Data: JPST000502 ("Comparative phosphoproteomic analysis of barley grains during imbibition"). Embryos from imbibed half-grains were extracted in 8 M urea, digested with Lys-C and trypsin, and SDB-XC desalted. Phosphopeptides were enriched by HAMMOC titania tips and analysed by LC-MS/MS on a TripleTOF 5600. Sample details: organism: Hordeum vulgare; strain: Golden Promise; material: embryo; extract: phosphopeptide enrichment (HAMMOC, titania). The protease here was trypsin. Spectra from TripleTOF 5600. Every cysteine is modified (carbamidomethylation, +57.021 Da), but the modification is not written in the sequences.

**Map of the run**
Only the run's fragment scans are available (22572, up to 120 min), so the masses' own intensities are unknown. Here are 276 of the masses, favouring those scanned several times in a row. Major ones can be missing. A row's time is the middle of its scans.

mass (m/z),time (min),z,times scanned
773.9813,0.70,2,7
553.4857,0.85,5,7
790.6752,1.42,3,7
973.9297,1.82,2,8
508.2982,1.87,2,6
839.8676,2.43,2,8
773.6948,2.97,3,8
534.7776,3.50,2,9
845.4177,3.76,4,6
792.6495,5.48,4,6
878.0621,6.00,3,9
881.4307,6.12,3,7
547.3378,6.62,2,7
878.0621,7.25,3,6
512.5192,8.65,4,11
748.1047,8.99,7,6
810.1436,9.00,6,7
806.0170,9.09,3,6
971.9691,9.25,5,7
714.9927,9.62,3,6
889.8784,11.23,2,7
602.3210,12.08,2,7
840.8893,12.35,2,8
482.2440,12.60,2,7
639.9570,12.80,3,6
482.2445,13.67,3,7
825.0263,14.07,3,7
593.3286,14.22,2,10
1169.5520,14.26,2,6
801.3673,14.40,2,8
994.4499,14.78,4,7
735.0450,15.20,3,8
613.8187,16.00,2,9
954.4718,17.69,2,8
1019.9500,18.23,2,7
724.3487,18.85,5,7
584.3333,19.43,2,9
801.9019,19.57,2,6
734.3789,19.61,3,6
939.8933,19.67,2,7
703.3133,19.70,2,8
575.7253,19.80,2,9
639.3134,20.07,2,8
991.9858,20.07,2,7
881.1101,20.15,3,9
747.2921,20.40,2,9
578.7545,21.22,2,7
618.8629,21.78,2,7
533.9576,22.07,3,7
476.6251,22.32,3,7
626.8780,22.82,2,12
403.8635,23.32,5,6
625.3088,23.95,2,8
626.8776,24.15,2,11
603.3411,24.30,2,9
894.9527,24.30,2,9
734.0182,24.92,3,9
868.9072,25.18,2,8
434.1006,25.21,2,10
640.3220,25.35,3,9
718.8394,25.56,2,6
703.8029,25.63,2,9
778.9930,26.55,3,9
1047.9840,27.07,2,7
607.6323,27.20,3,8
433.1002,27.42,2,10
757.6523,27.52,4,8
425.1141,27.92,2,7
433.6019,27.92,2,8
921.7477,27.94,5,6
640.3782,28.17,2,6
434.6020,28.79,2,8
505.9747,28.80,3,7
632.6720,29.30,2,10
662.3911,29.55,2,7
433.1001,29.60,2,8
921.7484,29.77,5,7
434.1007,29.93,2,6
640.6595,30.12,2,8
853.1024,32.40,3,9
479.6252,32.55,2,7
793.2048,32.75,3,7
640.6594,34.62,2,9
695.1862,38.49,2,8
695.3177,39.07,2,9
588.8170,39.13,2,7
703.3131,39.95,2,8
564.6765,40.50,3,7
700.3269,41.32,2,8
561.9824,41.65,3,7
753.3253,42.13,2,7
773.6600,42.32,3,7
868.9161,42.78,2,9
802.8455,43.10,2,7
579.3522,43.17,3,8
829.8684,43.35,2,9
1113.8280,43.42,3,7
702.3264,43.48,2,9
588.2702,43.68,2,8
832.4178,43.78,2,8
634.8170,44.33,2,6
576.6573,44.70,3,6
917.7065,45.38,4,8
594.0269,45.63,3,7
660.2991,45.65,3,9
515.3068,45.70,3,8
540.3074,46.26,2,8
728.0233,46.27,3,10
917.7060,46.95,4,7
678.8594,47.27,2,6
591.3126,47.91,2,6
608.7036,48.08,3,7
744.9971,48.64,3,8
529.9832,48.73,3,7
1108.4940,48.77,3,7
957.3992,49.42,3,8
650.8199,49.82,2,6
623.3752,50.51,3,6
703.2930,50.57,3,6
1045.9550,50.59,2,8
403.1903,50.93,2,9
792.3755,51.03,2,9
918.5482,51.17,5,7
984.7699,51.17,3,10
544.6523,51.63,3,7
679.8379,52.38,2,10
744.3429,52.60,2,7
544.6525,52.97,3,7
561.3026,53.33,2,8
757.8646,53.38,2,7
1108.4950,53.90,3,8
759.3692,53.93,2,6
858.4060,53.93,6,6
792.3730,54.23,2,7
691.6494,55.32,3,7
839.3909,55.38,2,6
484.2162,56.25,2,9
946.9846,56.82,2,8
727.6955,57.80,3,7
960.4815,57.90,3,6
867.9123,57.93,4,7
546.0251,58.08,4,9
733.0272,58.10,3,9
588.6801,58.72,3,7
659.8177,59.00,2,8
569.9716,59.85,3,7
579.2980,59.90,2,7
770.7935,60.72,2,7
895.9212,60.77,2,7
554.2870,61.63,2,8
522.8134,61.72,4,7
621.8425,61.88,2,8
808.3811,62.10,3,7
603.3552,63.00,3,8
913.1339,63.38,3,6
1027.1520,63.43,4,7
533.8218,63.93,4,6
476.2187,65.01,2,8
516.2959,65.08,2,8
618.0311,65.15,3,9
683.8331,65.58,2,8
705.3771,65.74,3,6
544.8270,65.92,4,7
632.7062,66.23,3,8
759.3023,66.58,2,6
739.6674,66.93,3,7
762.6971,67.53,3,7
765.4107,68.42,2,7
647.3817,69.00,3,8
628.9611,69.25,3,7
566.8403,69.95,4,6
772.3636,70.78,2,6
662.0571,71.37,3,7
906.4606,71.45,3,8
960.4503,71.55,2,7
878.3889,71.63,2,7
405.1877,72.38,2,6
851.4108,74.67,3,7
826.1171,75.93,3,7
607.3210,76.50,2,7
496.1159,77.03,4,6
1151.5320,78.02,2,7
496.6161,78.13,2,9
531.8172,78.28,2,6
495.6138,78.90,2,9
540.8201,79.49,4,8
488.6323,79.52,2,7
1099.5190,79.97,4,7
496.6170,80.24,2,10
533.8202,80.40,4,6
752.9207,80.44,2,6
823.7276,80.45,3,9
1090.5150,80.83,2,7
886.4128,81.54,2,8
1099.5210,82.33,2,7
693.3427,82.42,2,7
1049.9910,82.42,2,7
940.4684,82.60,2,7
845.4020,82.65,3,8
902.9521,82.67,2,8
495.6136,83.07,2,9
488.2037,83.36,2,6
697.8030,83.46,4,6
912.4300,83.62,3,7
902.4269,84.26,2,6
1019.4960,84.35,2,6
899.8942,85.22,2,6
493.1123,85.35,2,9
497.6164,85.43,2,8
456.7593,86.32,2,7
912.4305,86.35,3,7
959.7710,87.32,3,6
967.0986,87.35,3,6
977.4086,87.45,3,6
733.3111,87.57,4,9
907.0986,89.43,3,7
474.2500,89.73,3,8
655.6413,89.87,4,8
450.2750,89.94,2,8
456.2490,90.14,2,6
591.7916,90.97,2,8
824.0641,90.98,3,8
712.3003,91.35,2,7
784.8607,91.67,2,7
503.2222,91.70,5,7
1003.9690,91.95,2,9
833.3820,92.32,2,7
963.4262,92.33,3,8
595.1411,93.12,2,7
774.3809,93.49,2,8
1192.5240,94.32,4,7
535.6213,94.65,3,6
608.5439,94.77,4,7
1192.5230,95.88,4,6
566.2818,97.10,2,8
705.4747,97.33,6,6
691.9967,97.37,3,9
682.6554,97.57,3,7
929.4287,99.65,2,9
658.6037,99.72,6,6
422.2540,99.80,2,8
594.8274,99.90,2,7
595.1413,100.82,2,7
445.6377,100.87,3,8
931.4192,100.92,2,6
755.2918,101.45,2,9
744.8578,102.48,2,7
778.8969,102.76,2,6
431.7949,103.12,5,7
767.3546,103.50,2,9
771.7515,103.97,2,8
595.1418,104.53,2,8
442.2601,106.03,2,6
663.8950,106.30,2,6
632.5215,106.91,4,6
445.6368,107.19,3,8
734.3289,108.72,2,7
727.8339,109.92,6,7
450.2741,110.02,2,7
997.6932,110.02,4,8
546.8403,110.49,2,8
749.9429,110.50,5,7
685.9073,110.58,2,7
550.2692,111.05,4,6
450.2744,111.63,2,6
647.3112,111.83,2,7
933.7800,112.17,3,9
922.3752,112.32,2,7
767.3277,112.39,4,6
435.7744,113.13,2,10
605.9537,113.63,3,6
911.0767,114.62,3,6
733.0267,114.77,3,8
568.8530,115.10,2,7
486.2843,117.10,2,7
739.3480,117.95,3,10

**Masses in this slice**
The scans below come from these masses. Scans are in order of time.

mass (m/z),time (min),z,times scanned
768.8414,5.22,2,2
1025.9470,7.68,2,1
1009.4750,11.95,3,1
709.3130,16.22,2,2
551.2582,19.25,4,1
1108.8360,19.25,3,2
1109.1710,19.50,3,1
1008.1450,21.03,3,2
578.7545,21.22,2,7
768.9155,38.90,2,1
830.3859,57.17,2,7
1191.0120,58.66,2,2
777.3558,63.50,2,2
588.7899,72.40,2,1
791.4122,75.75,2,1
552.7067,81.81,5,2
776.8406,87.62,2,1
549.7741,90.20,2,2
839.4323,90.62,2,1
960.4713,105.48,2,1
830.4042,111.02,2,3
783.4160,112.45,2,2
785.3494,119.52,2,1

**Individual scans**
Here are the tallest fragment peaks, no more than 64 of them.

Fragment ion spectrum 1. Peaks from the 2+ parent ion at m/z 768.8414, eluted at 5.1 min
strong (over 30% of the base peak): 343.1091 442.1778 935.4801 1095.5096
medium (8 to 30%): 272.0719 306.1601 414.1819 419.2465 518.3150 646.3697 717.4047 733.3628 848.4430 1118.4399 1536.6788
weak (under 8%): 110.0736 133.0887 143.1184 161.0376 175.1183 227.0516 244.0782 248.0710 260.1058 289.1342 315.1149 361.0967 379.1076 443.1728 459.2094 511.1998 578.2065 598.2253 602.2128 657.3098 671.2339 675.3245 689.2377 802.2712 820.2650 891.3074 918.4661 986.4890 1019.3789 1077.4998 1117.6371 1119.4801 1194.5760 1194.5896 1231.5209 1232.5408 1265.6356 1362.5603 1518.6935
Suggested sequence: CQ(-17.03)AVCSMAQVIMR - 0.90
Explained peaks: y1 at 175.1183; a2 at 244.0782; internal CS at 248.0710; internal VC at 260.1058; b2 at 272.0719; y2-NH3 at 289.1342; y2 at 306.1601; a3 at 315.1149; b3 at 343.1091; internal CSM-H2O at 361.0967; internal CSM at 379.1076; a4 at 414.1819; y3 at 419.2465; b4 at 442.1778; y4 at 518.3150; b5 at 602.2128; y5 at 646.3697; b6-H2O at 671.2339; b6 at 689.2377; y6 at 717.4047; b7-H2O at 802.2712; b7 at 820.2650; y7 at 848.4430; b8 at 891.3074; y8-NH3 at 918.4661; y8 at 935.4801; b9 at 1019.3789; y9-H2O at 1077.4998; y9 at 1095.5096; b10 at 1118.4399; y10 at 1194.5760; b11 at 1231.5209; y11 at 1265.6356; b12 at 1362.5603; precursor at 1536.6788

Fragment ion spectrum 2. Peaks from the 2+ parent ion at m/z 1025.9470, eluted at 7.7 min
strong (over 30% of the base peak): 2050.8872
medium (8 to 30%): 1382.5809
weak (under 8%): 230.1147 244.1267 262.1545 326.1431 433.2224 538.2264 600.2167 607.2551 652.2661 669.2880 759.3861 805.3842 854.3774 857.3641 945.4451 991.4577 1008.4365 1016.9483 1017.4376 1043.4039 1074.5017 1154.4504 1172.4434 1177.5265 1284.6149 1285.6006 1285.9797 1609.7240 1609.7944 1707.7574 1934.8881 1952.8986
Suggested sequence: QTNPNNPLEGEGSLS(+79.97)GNSR - 0.90
Explained peaks: b2 at 230.1147; y2 at 262.1545; b3-H2O at 326.1431; y4 at 433.2224; b5-NH3 at 538.2264; y5 at 600.2167; b6-NH3 at 652.2661; b6 at 669.2880; y8-H3PO4 at 759.3861; y16-H3PO4^2 at 805.3842; y16^2 at 854.3774; y8 at 857.3641; y10-H3PO4 at 945.4451; b9-NH3 at 991.4577; precursor-H2O^2 at 1016.9483; precursor-NH3^2 at 1017.4376; y10 at 1043.4039; y11-H3PO4 at 1074.5017; y11-H2O at 1154.4504; y11 at 1172.4434; b11-NH3 at 1177.5265; y13-H3PO4 at 1284.6149; y13 at 1382.5809; y16-H3PO4 at 1609.7944; y16 at 1707.7574; precursor at 2050.8872

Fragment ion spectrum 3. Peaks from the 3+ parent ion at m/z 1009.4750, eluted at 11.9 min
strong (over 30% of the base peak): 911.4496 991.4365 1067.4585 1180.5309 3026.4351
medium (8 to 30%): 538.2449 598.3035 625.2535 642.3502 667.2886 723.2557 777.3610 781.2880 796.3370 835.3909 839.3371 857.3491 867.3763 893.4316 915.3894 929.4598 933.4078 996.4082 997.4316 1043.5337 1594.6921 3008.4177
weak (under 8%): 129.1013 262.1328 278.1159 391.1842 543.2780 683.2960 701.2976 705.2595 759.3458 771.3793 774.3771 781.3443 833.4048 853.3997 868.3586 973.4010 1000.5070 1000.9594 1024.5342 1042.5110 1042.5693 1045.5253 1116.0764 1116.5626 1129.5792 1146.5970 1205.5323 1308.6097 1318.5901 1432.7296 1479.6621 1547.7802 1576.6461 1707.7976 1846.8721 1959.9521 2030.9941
Suggested sequence: KVEDAVEGTISW(+3.99)LDGNQLAEAEEFEDK - 0.90
Explained peaks: y1-H2O at 129.1013; internal SW(+3.99) at 278.1159; y3 at 391.1842; y4 at 538.2449; b5 at 543.2780; b6 at 642.3502; y5 at 667.2886; b7 at 771.3793; b14^2 at 774.3771; y6 at 796.3370; y7 at 867.3763; b9-H2O at 911.4496; b9 at 929.4598; y8 at 996.4082; b10-H2O at 1024.5342; y9 at 1067.4585; b11 at 1129.5792; y10 at 1180.5309; y11 at 1308.6097; b13 at 1432.7296; y13 at 1479.6621; b14 at 1547.7802; y14-H2O at 1576.6461; y14 at 1594.6921; y15 at 1707.7976; b17 at 1846.8721; b18 at 1959.9521; b19 at 2030.9941

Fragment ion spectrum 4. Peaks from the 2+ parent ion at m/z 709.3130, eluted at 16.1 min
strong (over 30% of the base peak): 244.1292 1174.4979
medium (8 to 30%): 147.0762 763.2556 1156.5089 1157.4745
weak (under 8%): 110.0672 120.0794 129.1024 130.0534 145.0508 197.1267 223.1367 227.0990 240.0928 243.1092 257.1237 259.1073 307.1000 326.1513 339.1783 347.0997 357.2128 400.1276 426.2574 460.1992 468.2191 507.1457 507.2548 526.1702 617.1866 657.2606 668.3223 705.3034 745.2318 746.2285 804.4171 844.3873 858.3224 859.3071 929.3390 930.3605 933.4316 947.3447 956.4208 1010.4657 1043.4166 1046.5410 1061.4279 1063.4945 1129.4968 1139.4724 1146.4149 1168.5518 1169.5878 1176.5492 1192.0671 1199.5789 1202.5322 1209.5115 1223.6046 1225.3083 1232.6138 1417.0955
Suggested sequence: QQCCGELANIPQ - 0.90
Explained peaks: y1 at 147.0762; y2 at 244.1292; b2 at 257.1237; internal CGE at 347.0997; y3 at 357.2128; b3-NH3 at 400.1276; b5-NH3 at 617.1866; b6-H2O at 745.2318; b6-NH3 at 746.2285; b6 at 763.2556; b7-H2O at 858.3224; b7-NH3 at 859.3071; b10-NH3 at 1157.4745; b10 at 1174.4979

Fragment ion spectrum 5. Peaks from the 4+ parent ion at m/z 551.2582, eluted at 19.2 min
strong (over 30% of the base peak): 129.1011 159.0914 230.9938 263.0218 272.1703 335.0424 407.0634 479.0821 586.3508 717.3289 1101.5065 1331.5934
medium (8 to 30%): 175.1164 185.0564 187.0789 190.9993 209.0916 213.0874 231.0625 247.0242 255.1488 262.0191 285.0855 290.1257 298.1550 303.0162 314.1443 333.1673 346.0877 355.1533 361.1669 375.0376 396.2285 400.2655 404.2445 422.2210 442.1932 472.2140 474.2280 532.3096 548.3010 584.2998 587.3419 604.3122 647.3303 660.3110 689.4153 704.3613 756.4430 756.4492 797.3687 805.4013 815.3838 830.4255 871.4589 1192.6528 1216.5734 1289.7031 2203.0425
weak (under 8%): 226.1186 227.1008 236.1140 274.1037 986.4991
Suggested sequence: DKKPDTWDDDDDGIWKPR - 0.98
Explained peaks: Imm-W at 159.0914; y1 at 175.1164; b2-H2O at 226.1186; b2-NH3 at 227.1008; y2-NH3 at 255.1488; y2 at 272.1703; internal DDD at 346.0877; y3 at 400.2655; internal DGIW at 472.2140; b5 at 584.2998; y4 at 586.3508; y6 at 756.4492; y8 at 986.4991; b9 at 1101.5065; y10 at 1216.5734; y11 at 1331.5934

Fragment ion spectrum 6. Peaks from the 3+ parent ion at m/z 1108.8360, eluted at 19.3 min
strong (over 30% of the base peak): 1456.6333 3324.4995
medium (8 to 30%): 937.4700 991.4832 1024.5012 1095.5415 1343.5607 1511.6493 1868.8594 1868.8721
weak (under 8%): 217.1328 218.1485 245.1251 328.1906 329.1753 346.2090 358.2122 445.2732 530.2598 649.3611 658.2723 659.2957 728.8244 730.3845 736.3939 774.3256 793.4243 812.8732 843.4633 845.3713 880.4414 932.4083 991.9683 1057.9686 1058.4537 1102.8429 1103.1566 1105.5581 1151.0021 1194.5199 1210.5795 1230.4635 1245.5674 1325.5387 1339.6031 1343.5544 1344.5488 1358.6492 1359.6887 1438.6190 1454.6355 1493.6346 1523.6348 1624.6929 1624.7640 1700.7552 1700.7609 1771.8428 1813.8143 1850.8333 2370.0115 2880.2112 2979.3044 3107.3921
Suggested sequence: STGSNS(+79.97)PKDEFILPFLGDEDASGSGSGFVQAK - 0.65; STGS(+79.97)NSPKDEFILPFLGDEDASGSGSGFVQAK - 0.15; S(+79.97)TGSNSPKDEFILPFLGDEDASGSGSGFVQAK - 0.10; ST(+79.97)GSNSPKDEFILPFLGDEDASGSGSGFVQAK - 0.05
Positional isomers that this scan does not fully resolve.
Explained peaks for the first candidate: y2 at 218.1485; y3 at 346.2090; internal LPF at 358.2122; y4 at 445.2732; internal PFLGD at 530.2598; y6 at 649.3611; b13^2 at 728.8244; y7 at 736.3939; y8 at 793.4243; y17^2 at 812.8732; y9 at 880.4414; y10 at 937.4700; y20^2 at 991.4832; y11 at 1024.5012; b19^2 at 1057.9686; y12 at 1095.5415; precursor-H2O^3 at 1102.8429; precursor-NH3^3 at 1103.1566; b21^2 at 1151.0021; b22^2 at 1194.5199; y13 at 1210.5795; b11 at 1230.4635; b12-H3PO4 at 1245.5674; b12-H2O at 1325.5387; y14 at 1339.6031; b12 at 1343.5544; b13-H3PO4 at 1358.6492; b13-H2O at 1438.6190; y15 at 1454.6355; b13 at 1456.6333; y16-H2O at 1493.6346; y16 at 1511.6493; y17 at 1624.7640; b15 at 1700.7552; y18 at 1771.8428; b16 at 1813.8143; y19-H2O at 1850.8333; y19 at 1868.8721; b22-H2O at 2370.0115; b28 at 2880.2112; b29 at 2979.3044; b30 at 3107.3921; precursor at 3324.4995

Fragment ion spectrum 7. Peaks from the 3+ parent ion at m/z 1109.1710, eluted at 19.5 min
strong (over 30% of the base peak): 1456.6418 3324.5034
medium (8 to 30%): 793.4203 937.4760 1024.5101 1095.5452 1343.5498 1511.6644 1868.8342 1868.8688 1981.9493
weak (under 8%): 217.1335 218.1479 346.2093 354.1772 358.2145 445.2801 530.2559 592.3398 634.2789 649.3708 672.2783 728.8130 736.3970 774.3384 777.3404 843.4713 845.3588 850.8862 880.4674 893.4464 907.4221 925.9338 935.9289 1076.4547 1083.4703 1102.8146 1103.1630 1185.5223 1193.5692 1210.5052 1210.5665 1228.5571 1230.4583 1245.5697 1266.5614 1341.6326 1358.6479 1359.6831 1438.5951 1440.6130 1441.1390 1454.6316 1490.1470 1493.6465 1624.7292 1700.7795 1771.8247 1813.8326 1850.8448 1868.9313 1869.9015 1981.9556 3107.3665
Suggested sequence: STGSNS(+79.97)PKDEFILPFLGDEDASGSGSGFVQAK isolated at M+1 - 0.60; S(+79.97)TGSNSPKDEFILPFLGDEDASGSGSGFVQAK isolated at M+1 - 0.20; STGS(+79.97)NSPKDEFILPFLGDEDASGSGSGFVQAK isolated at M+1 - 0.15
Positional isomers that this scan does not fully resolve.
Explained peaks for the first candidate: y2 at 218.1479; y3 at 346.2093; internal LPF at 358.2145; y4 at 445.2801; y5 at 592.3398; y6 at 649.3708; b12^2 at 672.2783; b13^2 at 728.8130; y7 at 736.3970; b14^2 at 777.3404; y8 at 793.4203; b15^2 at 850.8862; y9 at 880.4674; b16^2 at 907.4221; y19-H2O^2 at 925.9338; b17^2 at 935.9289; y10 at 937.4760; y11 at 1024.5101; y12 at 1095.5452; precursor-H2O^3 at 1102.8146; precursor-NH3^3 at 1103.1630; b22-H2O^2 at 1185.5223; y13 at 1210.5665; b11 at 1230.4583; b12-H3PO4 at 1245.5697; b24^2 at 1266.5614; b12 at 1343.5498; b13-H3PO4 at 1358.6479; b28^2 at 1440.6130; b29-H3PO4^2 at 1441.1390; y15 at 1454.6316; b13 at 1456.6418; b29^2 at 1490.1470; y16-H2O at 1493.6465; y16 at 1511.6644; y17 at 1624.7292; b15 at 1700.7795; y18 at 1771.8247; b16 at 1813.8326; y19-H2O at 1850.8448; y19 at 1868.8688; y20 at 1981.9493; b30 at 3107.3665; precursor at 3324.5034

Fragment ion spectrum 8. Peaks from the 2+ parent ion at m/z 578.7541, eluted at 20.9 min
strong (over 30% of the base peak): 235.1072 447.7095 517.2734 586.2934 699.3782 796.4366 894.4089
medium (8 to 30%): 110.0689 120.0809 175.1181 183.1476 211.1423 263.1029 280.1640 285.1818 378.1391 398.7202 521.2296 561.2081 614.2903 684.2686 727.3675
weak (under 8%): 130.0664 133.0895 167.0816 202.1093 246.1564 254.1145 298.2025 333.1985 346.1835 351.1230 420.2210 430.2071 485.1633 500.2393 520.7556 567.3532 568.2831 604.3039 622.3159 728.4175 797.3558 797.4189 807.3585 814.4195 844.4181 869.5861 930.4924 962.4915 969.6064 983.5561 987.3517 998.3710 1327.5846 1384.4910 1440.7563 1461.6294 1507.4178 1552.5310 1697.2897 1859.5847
Suggested sequence: DFPIS(+79.97)PSSAR - 0.99
Explained peaks: Imm-F at 120.0809; y1 at 175.1181; internal PI-CO at 183.1476; internal PI at 211.1423; a2 at 235.1072; y2 at 246.1564; b2 at 263.1029; y8-H3PO4^2 at 398.7202; y4 at 420.2210; y8^2 at 447.7095; y5 at 517.2734; y6-H3PO4 at 586.2934; y6 at 684.2686; y7-H3PO4 at 699.3782; y8-H3PO4 at 796.4366; y7 at 797.3558; y8 at 894.4089

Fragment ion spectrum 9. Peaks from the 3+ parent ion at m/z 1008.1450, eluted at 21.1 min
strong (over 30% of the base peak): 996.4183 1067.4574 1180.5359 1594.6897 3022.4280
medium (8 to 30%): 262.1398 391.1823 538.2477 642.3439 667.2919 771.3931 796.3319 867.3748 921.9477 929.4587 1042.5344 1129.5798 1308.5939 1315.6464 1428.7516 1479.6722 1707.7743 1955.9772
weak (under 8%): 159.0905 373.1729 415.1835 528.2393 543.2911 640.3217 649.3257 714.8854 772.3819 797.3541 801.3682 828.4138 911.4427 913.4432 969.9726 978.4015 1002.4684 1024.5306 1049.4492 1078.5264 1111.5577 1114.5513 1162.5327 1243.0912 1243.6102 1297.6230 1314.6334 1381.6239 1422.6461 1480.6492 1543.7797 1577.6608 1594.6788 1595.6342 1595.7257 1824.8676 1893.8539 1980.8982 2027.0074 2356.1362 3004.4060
Relative to scan 3, this peptide measures about 3.99 Da lighter. Recurring here: scan 3's y7, y8, y9, y10, y11, y13, y14 and y15. Moved by the same mass, divided by the ion's charge: that scan's b13 to 1428.7516, b14 to 1543.7797, b14^2 to 772.3819, b18 to 1955.9772, b19 to 2027.0074.
Suggested sequence: KVEDAVEGTISWLDGNQLAEAEEFEDK - 0.99
Explained peaks: Imm-W at 159.0905; y2 at 262.1398; y3-H2O at 373.1729; y3 at 391.1823; internal VEDA at 415.1835; y4 at 538.2477; b6 at 642.3439; b12-H2O^2 at 649.3257; y5 at 667.2919; b13^2 at 714.8854; b7 at 771.3931; b14^2 at 772.3819; y6 at 796.3319; b8 at 828.4138; y7 at 867.3748; b9-H2O at 911.4427; b17-NH3^2 at 913.4432; b17^2 at 921.9477; b9 at 929.4587; b18-NH3^2 at 969.9726; y8-H2O at 978.4015; y8 at 996.4183; precursor-NH3^3 at 1002.4684; b10-H2O at 1024.5306; b10 at 1042.5344; y9-H2O at 1049.4492; y9 at 1067.4574; b20^2 at 1078.5264; b11-H2O at 1111.5577; b11 at 1129.5798; y10-H2O at 1162.5327; y10 at 1180.5359; b23^2 at 1243.0912; b12-H2O at 1297.6230; y11 at 1308.5939; b12 at 1315.6464; y12 at 1422.6461; b13 at 1428.7516; y13 at 1479.6722; b14 at 1543.7797; y14-NH3 at 1577.6608; y14 at 1594.6897; y15 at 1707.7743; b17-H2O at 1824.8676; y16 at 1893.8539; b18 at 1955.9772; y17 at 1980.8982; b19 at 2027.0074; b22 at 2356.1362; precursor at 3022.4280

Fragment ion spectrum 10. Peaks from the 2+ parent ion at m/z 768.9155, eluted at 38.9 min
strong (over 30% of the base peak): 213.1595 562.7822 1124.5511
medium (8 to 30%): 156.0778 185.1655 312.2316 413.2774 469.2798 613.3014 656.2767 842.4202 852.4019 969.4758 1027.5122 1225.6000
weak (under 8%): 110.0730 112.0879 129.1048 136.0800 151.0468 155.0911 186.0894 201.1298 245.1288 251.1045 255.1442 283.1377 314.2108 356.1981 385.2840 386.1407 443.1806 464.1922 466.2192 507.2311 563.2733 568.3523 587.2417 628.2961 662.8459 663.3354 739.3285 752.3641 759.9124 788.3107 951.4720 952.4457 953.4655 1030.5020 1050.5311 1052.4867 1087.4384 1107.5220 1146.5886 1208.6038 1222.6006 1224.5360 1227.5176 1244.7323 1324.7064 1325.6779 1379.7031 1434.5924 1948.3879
Suggested sequence: VLVTPGQCNVLTVH - 0.99
Explained peaks: Imm-H at 110.0730; y1 at 156.0778; a2 at 185.1655; internal GQ at 186.0894; b2 at 213.1595; y2 at 255.1442; b3 at 312.2316; internal LVT at 314.2108; y3 at 356.1981; a4 at 385.2840; b4 at 413.2774; y4 at 469.2798; y10^2 at 562.7822; y5 at 568.3523; y11^2 at 613.3014; y12^2 at 662.8459; precursor-H2O^2 at 759.9124; y7 at 842.4202; b9-H2O at 951.4720; b9-NH3 at 952.4457; y8-NH3 at 953.4655; b9 at 969.4758; y9 at 1027.5122; b10-H2O at 1050.5311; y10-NH3 at 1107.5220; y10 at 1124.5511; y11 at 1225.6000

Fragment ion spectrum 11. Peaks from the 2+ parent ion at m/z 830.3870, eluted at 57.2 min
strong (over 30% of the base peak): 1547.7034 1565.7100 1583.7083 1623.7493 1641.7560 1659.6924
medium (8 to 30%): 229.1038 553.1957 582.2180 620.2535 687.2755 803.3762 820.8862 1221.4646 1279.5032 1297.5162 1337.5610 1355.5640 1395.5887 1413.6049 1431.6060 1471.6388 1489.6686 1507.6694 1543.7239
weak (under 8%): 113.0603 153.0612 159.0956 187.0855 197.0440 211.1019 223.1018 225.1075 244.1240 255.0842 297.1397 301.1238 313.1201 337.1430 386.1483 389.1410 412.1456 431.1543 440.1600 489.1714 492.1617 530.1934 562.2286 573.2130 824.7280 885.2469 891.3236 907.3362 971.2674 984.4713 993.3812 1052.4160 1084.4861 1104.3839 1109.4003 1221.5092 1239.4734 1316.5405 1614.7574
Suggested sequence: unidentified

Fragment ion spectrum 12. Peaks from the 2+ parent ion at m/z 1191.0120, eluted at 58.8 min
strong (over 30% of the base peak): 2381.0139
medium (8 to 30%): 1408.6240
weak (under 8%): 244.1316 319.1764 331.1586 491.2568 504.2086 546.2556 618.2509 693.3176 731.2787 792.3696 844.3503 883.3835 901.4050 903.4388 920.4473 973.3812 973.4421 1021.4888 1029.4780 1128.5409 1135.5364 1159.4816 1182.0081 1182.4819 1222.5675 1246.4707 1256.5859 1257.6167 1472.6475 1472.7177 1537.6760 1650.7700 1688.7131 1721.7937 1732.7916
Suggested sequence: DSYFM(+15.99)AIEGESGGTGAVSDATGSR - 0.99
Explained peaks: y3 at 319.1764; y5 at 491.2568; y7 at 693.3176; b6 at 731.2787; y8 at 792.3696; b7 at 844.3503; y10 at 920.4473; b8 at 973.3812; y11 at 1021.4888; y13 at 1135.5364; b10 at 1159.4816; precursor-H2O^2 at 1182.0081; precursor-NH3^2 at 1182.4819; y14 at 1222.5675; b11 at 1246.4707; y16 at 1408.6240; y17 at 1537.6760; y18 at 1650.7700; b17 at 1688.7131; y19 at 1721.7937; precursor at 2381.0139

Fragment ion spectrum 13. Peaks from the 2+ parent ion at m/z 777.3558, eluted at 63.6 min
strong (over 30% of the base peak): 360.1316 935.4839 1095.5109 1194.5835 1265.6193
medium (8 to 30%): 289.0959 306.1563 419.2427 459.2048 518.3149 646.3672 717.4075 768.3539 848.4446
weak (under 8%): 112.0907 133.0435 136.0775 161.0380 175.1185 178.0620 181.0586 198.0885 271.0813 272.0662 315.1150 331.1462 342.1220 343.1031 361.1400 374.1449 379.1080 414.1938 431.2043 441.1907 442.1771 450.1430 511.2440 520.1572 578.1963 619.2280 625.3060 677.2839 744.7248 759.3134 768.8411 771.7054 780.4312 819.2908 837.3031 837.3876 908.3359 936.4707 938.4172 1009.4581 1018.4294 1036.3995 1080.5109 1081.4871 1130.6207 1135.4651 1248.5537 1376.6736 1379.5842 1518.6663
Against scan 1, this peptide measures about 17.03 Da heavier. The peaks in common include scan 1's y4, y5, y6, y7, y8, y9, y10 and y11. Moved by the same mass: that scan's b2 to 289.0959, b3 to 360.1316, b4 to 459.2048, b5 to 619.2280, b7 to 837.3031.
Suggested sequence: CQAVCSMAQVIMR - 0.99
Explained peaks: a1 at 133.0435; y1 at 175.1185; b2-H2O at 271.0813; b2-NH3 at 272.0662; b2 at 289.0959; y2 at 306.1563; b3-H2O at 342.1220; b3-NH3 at 343.1031; b3 at 360.1316; internal CSM at 379.1080; y3 at 419.2427; a4 at 431.2043; b4-H2O at 441.1907; b4-NH3 at 442.1771; internal CSMA at 450.1430; b4 at 459.2048; y4 at 518.3149; b5 at 619.2280; y5 at 646.3672; y6 at 717.4075; precursor-H2O^2 at 768.3539; precursor-NH3^2 at 768.8411; b7-H2O at 819.2908; b7 at 837.3031; y7 at 848.4446; b8 at 908.3359; y8 at 935.4839; b9 at 1036.3995; y9 at 1095.5109; b10 at 1135.4651; y10 at 1194.5835; b11 at 1248.5537; y11 at 1265.6193; b12 at 1379.5842

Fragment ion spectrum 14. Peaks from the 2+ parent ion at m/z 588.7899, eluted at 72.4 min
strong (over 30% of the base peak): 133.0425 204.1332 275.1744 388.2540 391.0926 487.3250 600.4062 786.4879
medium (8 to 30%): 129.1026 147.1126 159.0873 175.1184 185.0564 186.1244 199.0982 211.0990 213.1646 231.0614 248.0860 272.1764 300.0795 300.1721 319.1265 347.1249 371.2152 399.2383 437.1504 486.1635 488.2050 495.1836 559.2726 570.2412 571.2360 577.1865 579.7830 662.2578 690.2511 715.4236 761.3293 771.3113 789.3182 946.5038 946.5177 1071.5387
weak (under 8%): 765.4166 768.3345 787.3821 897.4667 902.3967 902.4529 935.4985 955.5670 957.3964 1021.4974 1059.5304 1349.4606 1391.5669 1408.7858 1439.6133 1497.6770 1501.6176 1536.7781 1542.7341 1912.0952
Suggested sequence: DDCWLVIAGK - 0.99
Explained peaks: y1-H2O at 129.1026; Imm-C(cam) at 133.0425; y1 at 147.1126; y2-H2O at 186.1244; y2 at 204.1332; b2 at 231.0614; internal WL-CO at 272.1764; y3 at 275.1744; internal WL at 300.1721; y4 at 388.2540; b3 at 391.0926; internal WLV at 399.2383; y5 at 487.3250; internal CWLV at 559.2726; precursor-H2O^2 at 579.7830; y6 at 600.4062; a5 at 662.2578; b5 at 690.2511; a6 at 761.3293; b6-H2O at 771.3113; y7 at 786.4879; b6 at 789.3182; b7 at 902.3967; y8 at 946.5177

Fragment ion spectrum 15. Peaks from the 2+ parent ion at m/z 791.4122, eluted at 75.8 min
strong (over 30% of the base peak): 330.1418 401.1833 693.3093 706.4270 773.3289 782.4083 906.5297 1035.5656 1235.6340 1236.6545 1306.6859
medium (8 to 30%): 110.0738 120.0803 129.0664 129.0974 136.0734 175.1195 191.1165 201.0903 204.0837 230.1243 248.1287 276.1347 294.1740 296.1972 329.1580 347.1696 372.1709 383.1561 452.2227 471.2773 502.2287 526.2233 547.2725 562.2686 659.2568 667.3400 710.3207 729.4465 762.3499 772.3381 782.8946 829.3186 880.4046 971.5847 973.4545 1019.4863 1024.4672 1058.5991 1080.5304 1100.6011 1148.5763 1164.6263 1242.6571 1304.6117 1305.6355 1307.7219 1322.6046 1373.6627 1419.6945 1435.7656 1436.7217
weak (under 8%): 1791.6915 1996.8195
Suggested sequence: QFAAEEISSM(+15.99)VLIK - 0.99
Explained peaks: Imm-F at 120.0803; b2 at 276.1347; b3-H2O at 329.1580; b3-NH3 at 330.1418; b3 at 347.1696; b4-NH3 at 401.1833; b6-NH3 at 659.2568; y6 at 706.4270; y7-CH4SO at 729.4465; b7-NH3 at 772.3381; precursor-H2O^2 at 782.4083; precursor-NH3^2 at 782.8946; y8 at 906.5297; y9 at 1035.5656; y10 at 1164.6263; y11 at 1235.6340; b12-H2O at 1304.6117; y12 at 1306.6859; b12 at 1322.6046; y13-H2O at 1435.7656; y13-NH3 at 1436.7217

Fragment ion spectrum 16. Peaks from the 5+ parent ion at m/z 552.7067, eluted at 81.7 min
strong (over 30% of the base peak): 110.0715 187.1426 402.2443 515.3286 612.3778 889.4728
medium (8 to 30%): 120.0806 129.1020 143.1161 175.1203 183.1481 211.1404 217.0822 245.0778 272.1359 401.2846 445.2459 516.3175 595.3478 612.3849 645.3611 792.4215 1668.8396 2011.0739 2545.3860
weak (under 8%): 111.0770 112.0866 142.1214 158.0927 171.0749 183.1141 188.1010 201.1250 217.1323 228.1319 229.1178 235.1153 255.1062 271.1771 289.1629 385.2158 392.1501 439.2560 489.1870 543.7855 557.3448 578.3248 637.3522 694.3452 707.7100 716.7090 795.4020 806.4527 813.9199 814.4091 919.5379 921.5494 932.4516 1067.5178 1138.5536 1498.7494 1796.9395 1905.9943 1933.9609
Suggested sequence: TLKDEVASMDRRPLLDLGHPLLNR - 0.90
Explained peaks: Imm-H at 110.0715; Imm-R-NH3 at 112.0866; y1-NH3 at 158.0927; y1 at 175.1203; a2 at 187.1426; y2-NH3 at 272.1359; y2 at 289.1629; y3-NH3 at 385.2158; y3 at 402.2443; internal PLLD at 439.2560; y4 at 515.3286; y14^3 at 557.3448; y5-NH3 at 595.3478; y5 at 612.3849; b19^3 at 716.7090; y7 at 806.4527; y8 at 919.5379; b18 at 2011.0739; y22 at 2545.3860

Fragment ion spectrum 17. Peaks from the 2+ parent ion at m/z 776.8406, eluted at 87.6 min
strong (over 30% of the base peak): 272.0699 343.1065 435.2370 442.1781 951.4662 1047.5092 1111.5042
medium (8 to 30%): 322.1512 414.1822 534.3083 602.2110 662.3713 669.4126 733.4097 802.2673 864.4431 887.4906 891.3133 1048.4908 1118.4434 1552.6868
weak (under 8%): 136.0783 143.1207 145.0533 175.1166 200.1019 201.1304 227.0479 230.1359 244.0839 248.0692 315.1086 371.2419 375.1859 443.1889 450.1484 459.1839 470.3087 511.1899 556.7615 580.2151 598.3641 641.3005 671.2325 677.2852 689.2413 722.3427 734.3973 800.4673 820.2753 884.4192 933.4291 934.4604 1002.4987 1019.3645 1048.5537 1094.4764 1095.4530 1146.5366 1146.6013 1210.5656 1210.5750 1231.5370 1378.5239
Relative to scan 1, this peptide measures about 16.00 Da heavier. The peaks in common include scan 1's b5, b6, b7, b8, b9, b10, b11 and y1. Moved by the same mass: scan 1's y2 to 322.1512, y3 to 435.2370, y4 to 534.3083, y5 to 662.3713, y6 to 733.4097.
Suggested sequence: CQ(-17.03)AVCSMAQVIM(+15.99)R - 0.90
Explained peaks: y1 at 175.1166; internal AQ at 200.1019; internal CS at 248.0692; b2 at 272.0699; a3 at 315.1086; y2 at 322.1512; b3 at 343.1065; y3-CH4SO at 371.2419; a4 at 414.1822; y3 at 435.2370; b4 at 442.1781; internal CSMA at 450.1484; y4-CH4SO at 470.3087; y4 at 534.3083; y5-CH4SO at 598.3641; b5 at 602.2110; y11^2 at 641.3005; y5 at 662.3713; b6-H2O at 671.2325; b6 at 689.2413; y6 at 733.4097; b7-H2O at 802.2673; b7 at 820.2753; y7 at 864.4431; b8 at 891.3133; y8-NH3 at 934.4604; y8 at 951.4662; b9 at 1019.3645; y9-CH4SO at 1047.5092; y9-NH3 at 1094.4764; y9 at 1111.5042; b10 at 1118.4434; y10 at 1210.5750; b11 at 1231.5370

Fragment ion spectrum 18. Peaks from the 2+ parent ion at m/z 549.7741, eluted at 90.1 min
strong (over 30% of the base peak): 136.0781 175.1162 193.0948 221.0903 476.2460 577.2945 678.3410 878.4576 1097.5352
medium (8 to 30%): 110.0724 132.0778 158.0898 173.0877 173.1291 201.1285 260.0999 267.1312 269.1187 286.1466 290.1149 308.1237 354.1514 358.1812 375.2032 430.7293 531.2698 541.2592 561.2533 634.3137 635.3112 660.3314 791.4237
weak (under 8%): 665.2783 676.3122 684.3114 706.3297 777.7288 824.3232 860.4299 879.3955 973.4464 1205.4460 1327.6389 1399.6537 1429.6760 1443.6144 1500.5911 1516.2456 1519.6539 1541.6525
Suggested sequence: GYSLTTTAER - 0.99
Explained peaks: Imm-Y at 136.0781; y1-NH3 at 158.0898; y1 at 175.1162; a2 at 193.0948; b2 at 221.0903; y2-H2O at 286.1466; b3-H2O at 290.1149; b3 at 308.1237; y3 at 375.2032; y8-H2O^2 at 430.7293; y4 at 476.2460; precursor-NH3^2 at 541.2592; y5 at 577.2945; y6-H2O at 660.3314; y6 at 678.3410; y7 at 791.4237; y8 at 878.4576

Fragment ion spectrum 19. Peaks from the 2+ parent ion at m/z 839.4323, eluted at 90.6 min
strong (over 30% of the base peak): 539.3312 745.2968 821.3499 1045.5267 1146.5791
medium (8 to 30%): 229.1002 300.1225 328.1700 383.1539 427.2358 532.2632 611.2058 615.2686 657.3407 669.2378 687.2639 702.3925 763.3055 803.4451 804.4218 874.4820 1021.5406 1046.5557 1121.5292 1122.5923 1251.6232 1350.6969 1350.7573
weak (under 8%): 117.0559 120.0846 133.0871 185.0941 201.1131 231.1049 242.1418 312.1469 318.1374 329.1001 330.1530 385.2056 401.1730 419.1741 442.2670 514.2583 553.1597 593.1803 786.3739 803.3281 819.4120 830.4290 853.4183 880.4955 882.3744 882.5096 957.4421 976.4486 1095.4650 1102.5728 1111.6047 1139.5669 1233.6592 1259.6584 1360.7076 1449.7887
Suggested sequence: PMVVETFATYPPLGR - 0.99
Explained peaks: b2 at 229.1002; b3 at 328.1700; b4 at 427.2358; y5 at 539.3312; b6 at 657.3407; y6 at 702.3925; b7-H2O at 786.3739; y7 at 803.4451; precursor-H2O^2 at 830.4290; y8 at 874.4820; y9 at 1021.5406; b10-H2O at 1121.5292; y10 at 1122.5923; b10 at 1139.5669; y11 at 1251.6232; y12 at 1350.6969; y13 at 1449.7887

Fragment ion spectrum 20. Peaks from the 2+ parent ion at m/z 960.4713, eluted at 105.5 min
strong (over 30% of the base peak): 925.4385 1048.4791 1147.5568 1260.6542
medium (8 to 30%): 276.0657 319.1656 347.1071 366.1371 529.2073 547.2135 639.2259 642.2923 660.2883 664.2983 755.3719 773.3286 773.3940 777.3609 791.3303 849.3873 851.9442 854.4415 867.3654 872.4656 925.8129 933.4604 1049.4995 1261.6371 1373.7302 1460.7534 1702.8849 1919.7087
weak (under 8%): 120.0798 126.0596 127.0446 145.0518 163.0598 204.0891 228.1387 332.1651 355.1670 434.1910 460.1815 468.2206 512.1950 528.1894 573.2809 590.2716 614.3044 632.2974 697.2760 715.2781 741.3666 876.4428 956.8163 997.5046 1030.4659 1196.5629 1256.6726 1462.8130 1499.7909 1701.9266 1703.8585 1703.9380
Suggested sequence: CDALSILVN(+0.98)GVITEDGSR - 0.99
Explained peaks: b2 at 276.0657; b3 at 347.1071; y4 at 434.1910; b4 at 460.1815; b5-H2O at 529.2073; b5 at 547.2135; b6-H2O at 642.2923; y6 at 664.2983; b7-H2O at 755.3719; b7 at 773.3940; y7 at 777.3609; b8-H2O at 854.4415; b8 at 872.4656; y8 at 876.4428; y9 at 933.4604; y10-H2O at 1030.4659; y10 at 1048.4791; y11 at 1147.5568; b12 at 1256.6726; y12 at 1260.6542; y13 at 1373.7302; y14 at 1460.7534

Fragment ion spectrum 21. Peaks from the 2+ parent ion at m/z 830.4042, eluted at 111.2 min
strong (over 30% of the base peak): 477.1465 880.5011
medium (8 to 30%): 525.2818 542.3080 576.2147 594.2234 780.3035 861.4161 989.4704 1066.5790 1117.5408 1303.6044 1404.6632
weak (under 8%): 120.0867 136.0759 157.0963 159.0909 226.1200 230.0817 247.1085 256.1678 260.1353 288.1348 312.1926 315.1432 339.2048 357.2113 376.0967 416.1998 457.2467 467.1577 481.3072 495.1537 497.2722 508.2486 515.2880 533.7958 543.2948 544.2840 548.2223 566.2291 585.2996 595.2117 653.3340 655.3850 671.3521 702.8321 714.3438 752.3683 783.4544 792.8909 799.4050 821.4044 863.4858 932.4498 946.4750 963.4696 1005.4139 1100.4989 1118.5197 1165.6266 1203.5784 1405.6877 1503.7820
Suggested sequence: GVVTWQGAFEGAYFK - 0.90
Explained peaks: Imm-Y at 136.0759; b2 at 157.0963; Imm-W at 159.0909; b3 at 256.1678; b4-H2O at 339.2048; b4 at 357.2113; y3 at 457.2467; b5-H2O at 525.2818; b5 at 543.2948; y5 at 585.2996; b6-H2O at 653.3340; b6 at 671.3521; y12^2 at 702.8321; y6 at 714.3438; y13^2 at 752.3683; y14-H2O^2 at 792.8909; b8 at 799.4050; precursor-H2O^2 at 821.4044; y7 at 861.4161; y8 at 932.4498; b9 at 946.4750; y9 at 989.4704; y10-NH3 at 1100.4989; y10 at 1117.5408; b12 at 1203.5784; y11 at 1303.6044; y12 at 1404.6632

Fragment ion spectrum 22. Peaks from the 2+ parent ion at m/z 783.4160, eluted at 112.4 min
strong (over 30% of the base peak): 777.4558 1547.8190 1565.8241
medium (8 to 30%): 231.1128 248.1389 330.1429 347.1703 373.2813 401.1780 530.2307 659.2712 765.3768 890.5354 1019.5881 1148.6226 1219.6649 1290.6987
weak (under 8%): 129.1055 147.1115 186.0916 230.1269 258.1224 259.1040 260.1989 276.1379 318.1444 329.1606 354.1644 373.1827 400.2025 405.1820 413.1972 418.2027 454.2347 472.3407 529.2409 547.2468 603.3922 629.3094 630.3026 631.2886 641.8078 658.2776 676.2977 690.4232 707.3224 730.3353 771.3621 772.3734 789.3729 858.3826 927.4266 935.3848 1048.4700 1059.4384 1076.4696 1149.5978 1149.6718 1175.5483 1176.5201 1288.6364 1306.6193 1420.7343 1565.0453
Against scan 15, this peptide measures about 15.99 Da lighter. Shared peaks include scan 15's b2 and b3. Moved by the same mass: that scan's b12 to 1306.6193, y6 to 690.4232, y8 to 890.5354, y9 to 1019.5881, y10 to 1148.6226.
Suggested sequence: QFAAEEISSMVLIK - 0.99
Explained peaks: y1 at 147.1115; a2 at 248.1389; b2-H2O at 258.1224; b2-NH3 at 259.1040; y2 at 260.1989; b2 at 276.1379; b3-H2O at 329.1606; b3-NH3 at 330.1429; b3 at 347.1703; y3 at 373.2813; b4-H2O at 400.2025; b4-NH3 at 401.1780; internal SSMV at 405.1820; b4 at 418.2027; y4 at 472.3407; b5-H2O at 529.2409; b5-NH3 at 530.2307; b5 at 547.2468; y5 at 603.3922; b6-H2O at 658.2776; b6-NH3 at 659.2712; b6 at 676.2977; y6 at 690.4232; b7-H2O at 771.3621; y7 at 777.4558; b7 at 789.3729; b8-H2O at 858.3826; y8 at 890.5354; y9 at 1019.5881; b10-H2O at 1076.4696; y10 at 1148.6226; b11-H2O at 1175.5483; b11-NH3 at 1176.5201; y11 at 1219.6649; b12-H2O at 1288.6364; y12 at 1290.6987; b12 at 1306.6193; y13-NH3 at 1420.7343; precursor at 1565.8241

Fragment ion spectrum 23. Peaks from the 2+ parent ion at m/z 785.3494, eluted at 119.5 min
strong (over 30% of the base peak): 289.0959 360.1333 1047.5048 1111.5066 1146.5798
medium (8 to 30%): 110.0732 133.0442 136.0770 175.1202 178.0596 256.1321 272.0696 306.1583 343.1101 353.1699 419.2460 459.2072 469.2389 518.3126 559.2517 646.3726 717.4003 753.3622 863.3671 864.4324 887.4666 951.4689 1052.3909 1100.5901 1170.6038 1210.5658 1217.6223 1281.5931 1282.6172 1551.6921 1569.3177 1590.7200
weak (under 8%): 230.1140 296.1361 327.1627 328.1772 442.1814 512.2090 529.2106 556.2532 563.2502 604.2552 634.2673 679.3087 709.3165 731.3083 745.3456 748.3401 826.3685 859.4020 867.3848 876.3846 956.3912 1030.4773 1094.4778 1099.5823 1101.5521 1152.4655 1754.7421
Compared with scan 13, the neutral mass is about 15.99 Da heavier. Recurring here: scan 13's b3, b4, y1, y2, y3, y4, y5 and y6. Shifted by that mass: that scan's b9 to 1052.3909, y7 to 864.4324, y8 to 951.4689, y9 to 1111.5066, y10 to 1210.5658.
Suggested sequence: CQAVCSM(+15.99)AQVIMR - 0.90
Explained peaks: a1 at 133.0442; y1 at 175.1202; b2-NH3 at 272.0696; b2 at 289.0959; y2 at 306.1583; b3-NH3 at 343.1101; b3 at 360.1333; y3 at 419.2460; b4-NH3 at 442.1814; b4 at 459.2072; y4 at 518.3126; y9^2 at 556.2532; y5 at 646.3726; y6 at 717.4003; y7 at 864.4324; y8 at 951.4689; y9-CH4SO at 1047.5048; b9 at 1052.3909; y9-NH3 at 1094.4778; y9 at 1111.5066; y10-CH4SO at 1146.5798; y10 at 1210.5658; y11 at 1281.5931

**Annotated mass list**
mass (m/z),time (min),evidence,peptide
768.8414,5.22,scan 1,CQ(-17.03)AVCSMAQVIMR
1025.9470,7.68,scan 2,QTNPNNPLEGEGSLS(+79.97)GNSR
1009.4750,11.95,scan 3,KVEDAVEGTISW(+3.99)LDGNQLAEAEEFEDK
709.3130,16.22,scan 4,QQCCGELANIPQ
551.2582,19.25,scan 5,DKKPDTWDDDDDGIWKPR
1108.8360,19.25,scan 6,STGSNS(+79.97)PKDEFILPFLGDEDASGSGSGFVQAK (site uncertain)
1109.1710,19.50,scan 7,STGSNS(+79.97)PKDEFILPFLGDEDASGSGSGFVQAK isolated at M+1 (site uncertain)
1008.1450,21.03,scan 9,KVEDAVEGTISWLDGNQLAEAEEFEDK
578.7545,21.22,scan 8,DFPIS(+79.97)PSSAR
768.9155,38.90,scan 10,VLVTPGQCNVLTVH
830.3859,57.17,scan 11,unlabelled
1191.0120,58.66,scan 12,DSYFM(+15.99)AIEGESGGTGAVSDATGSR
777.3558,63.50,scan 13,CQAVCSMAQVIMR
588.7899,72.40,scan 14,DDCWLVIAGK
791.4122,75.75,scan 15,QFAAEEISSM(+15.99)VLIK
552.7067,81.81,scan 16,TLKDEVASMDRRPLLDLGHPLLNR
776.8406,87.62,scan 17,CQ(-17.03)AVCSMAQVIM(+15.99)R
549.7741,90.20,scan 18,GYSLTTTAER
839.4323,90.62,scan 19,PMVVETFATYPPLGR
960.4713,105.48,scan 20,CDALSILVN(+0.98)GVITEDGSR
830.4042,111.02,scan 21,GVVTWQGAFEGAYFK
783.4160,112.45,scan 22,QFAAEEISSMVLIK
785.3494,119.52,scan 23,CQAVCSM(+15.99)AQVIMR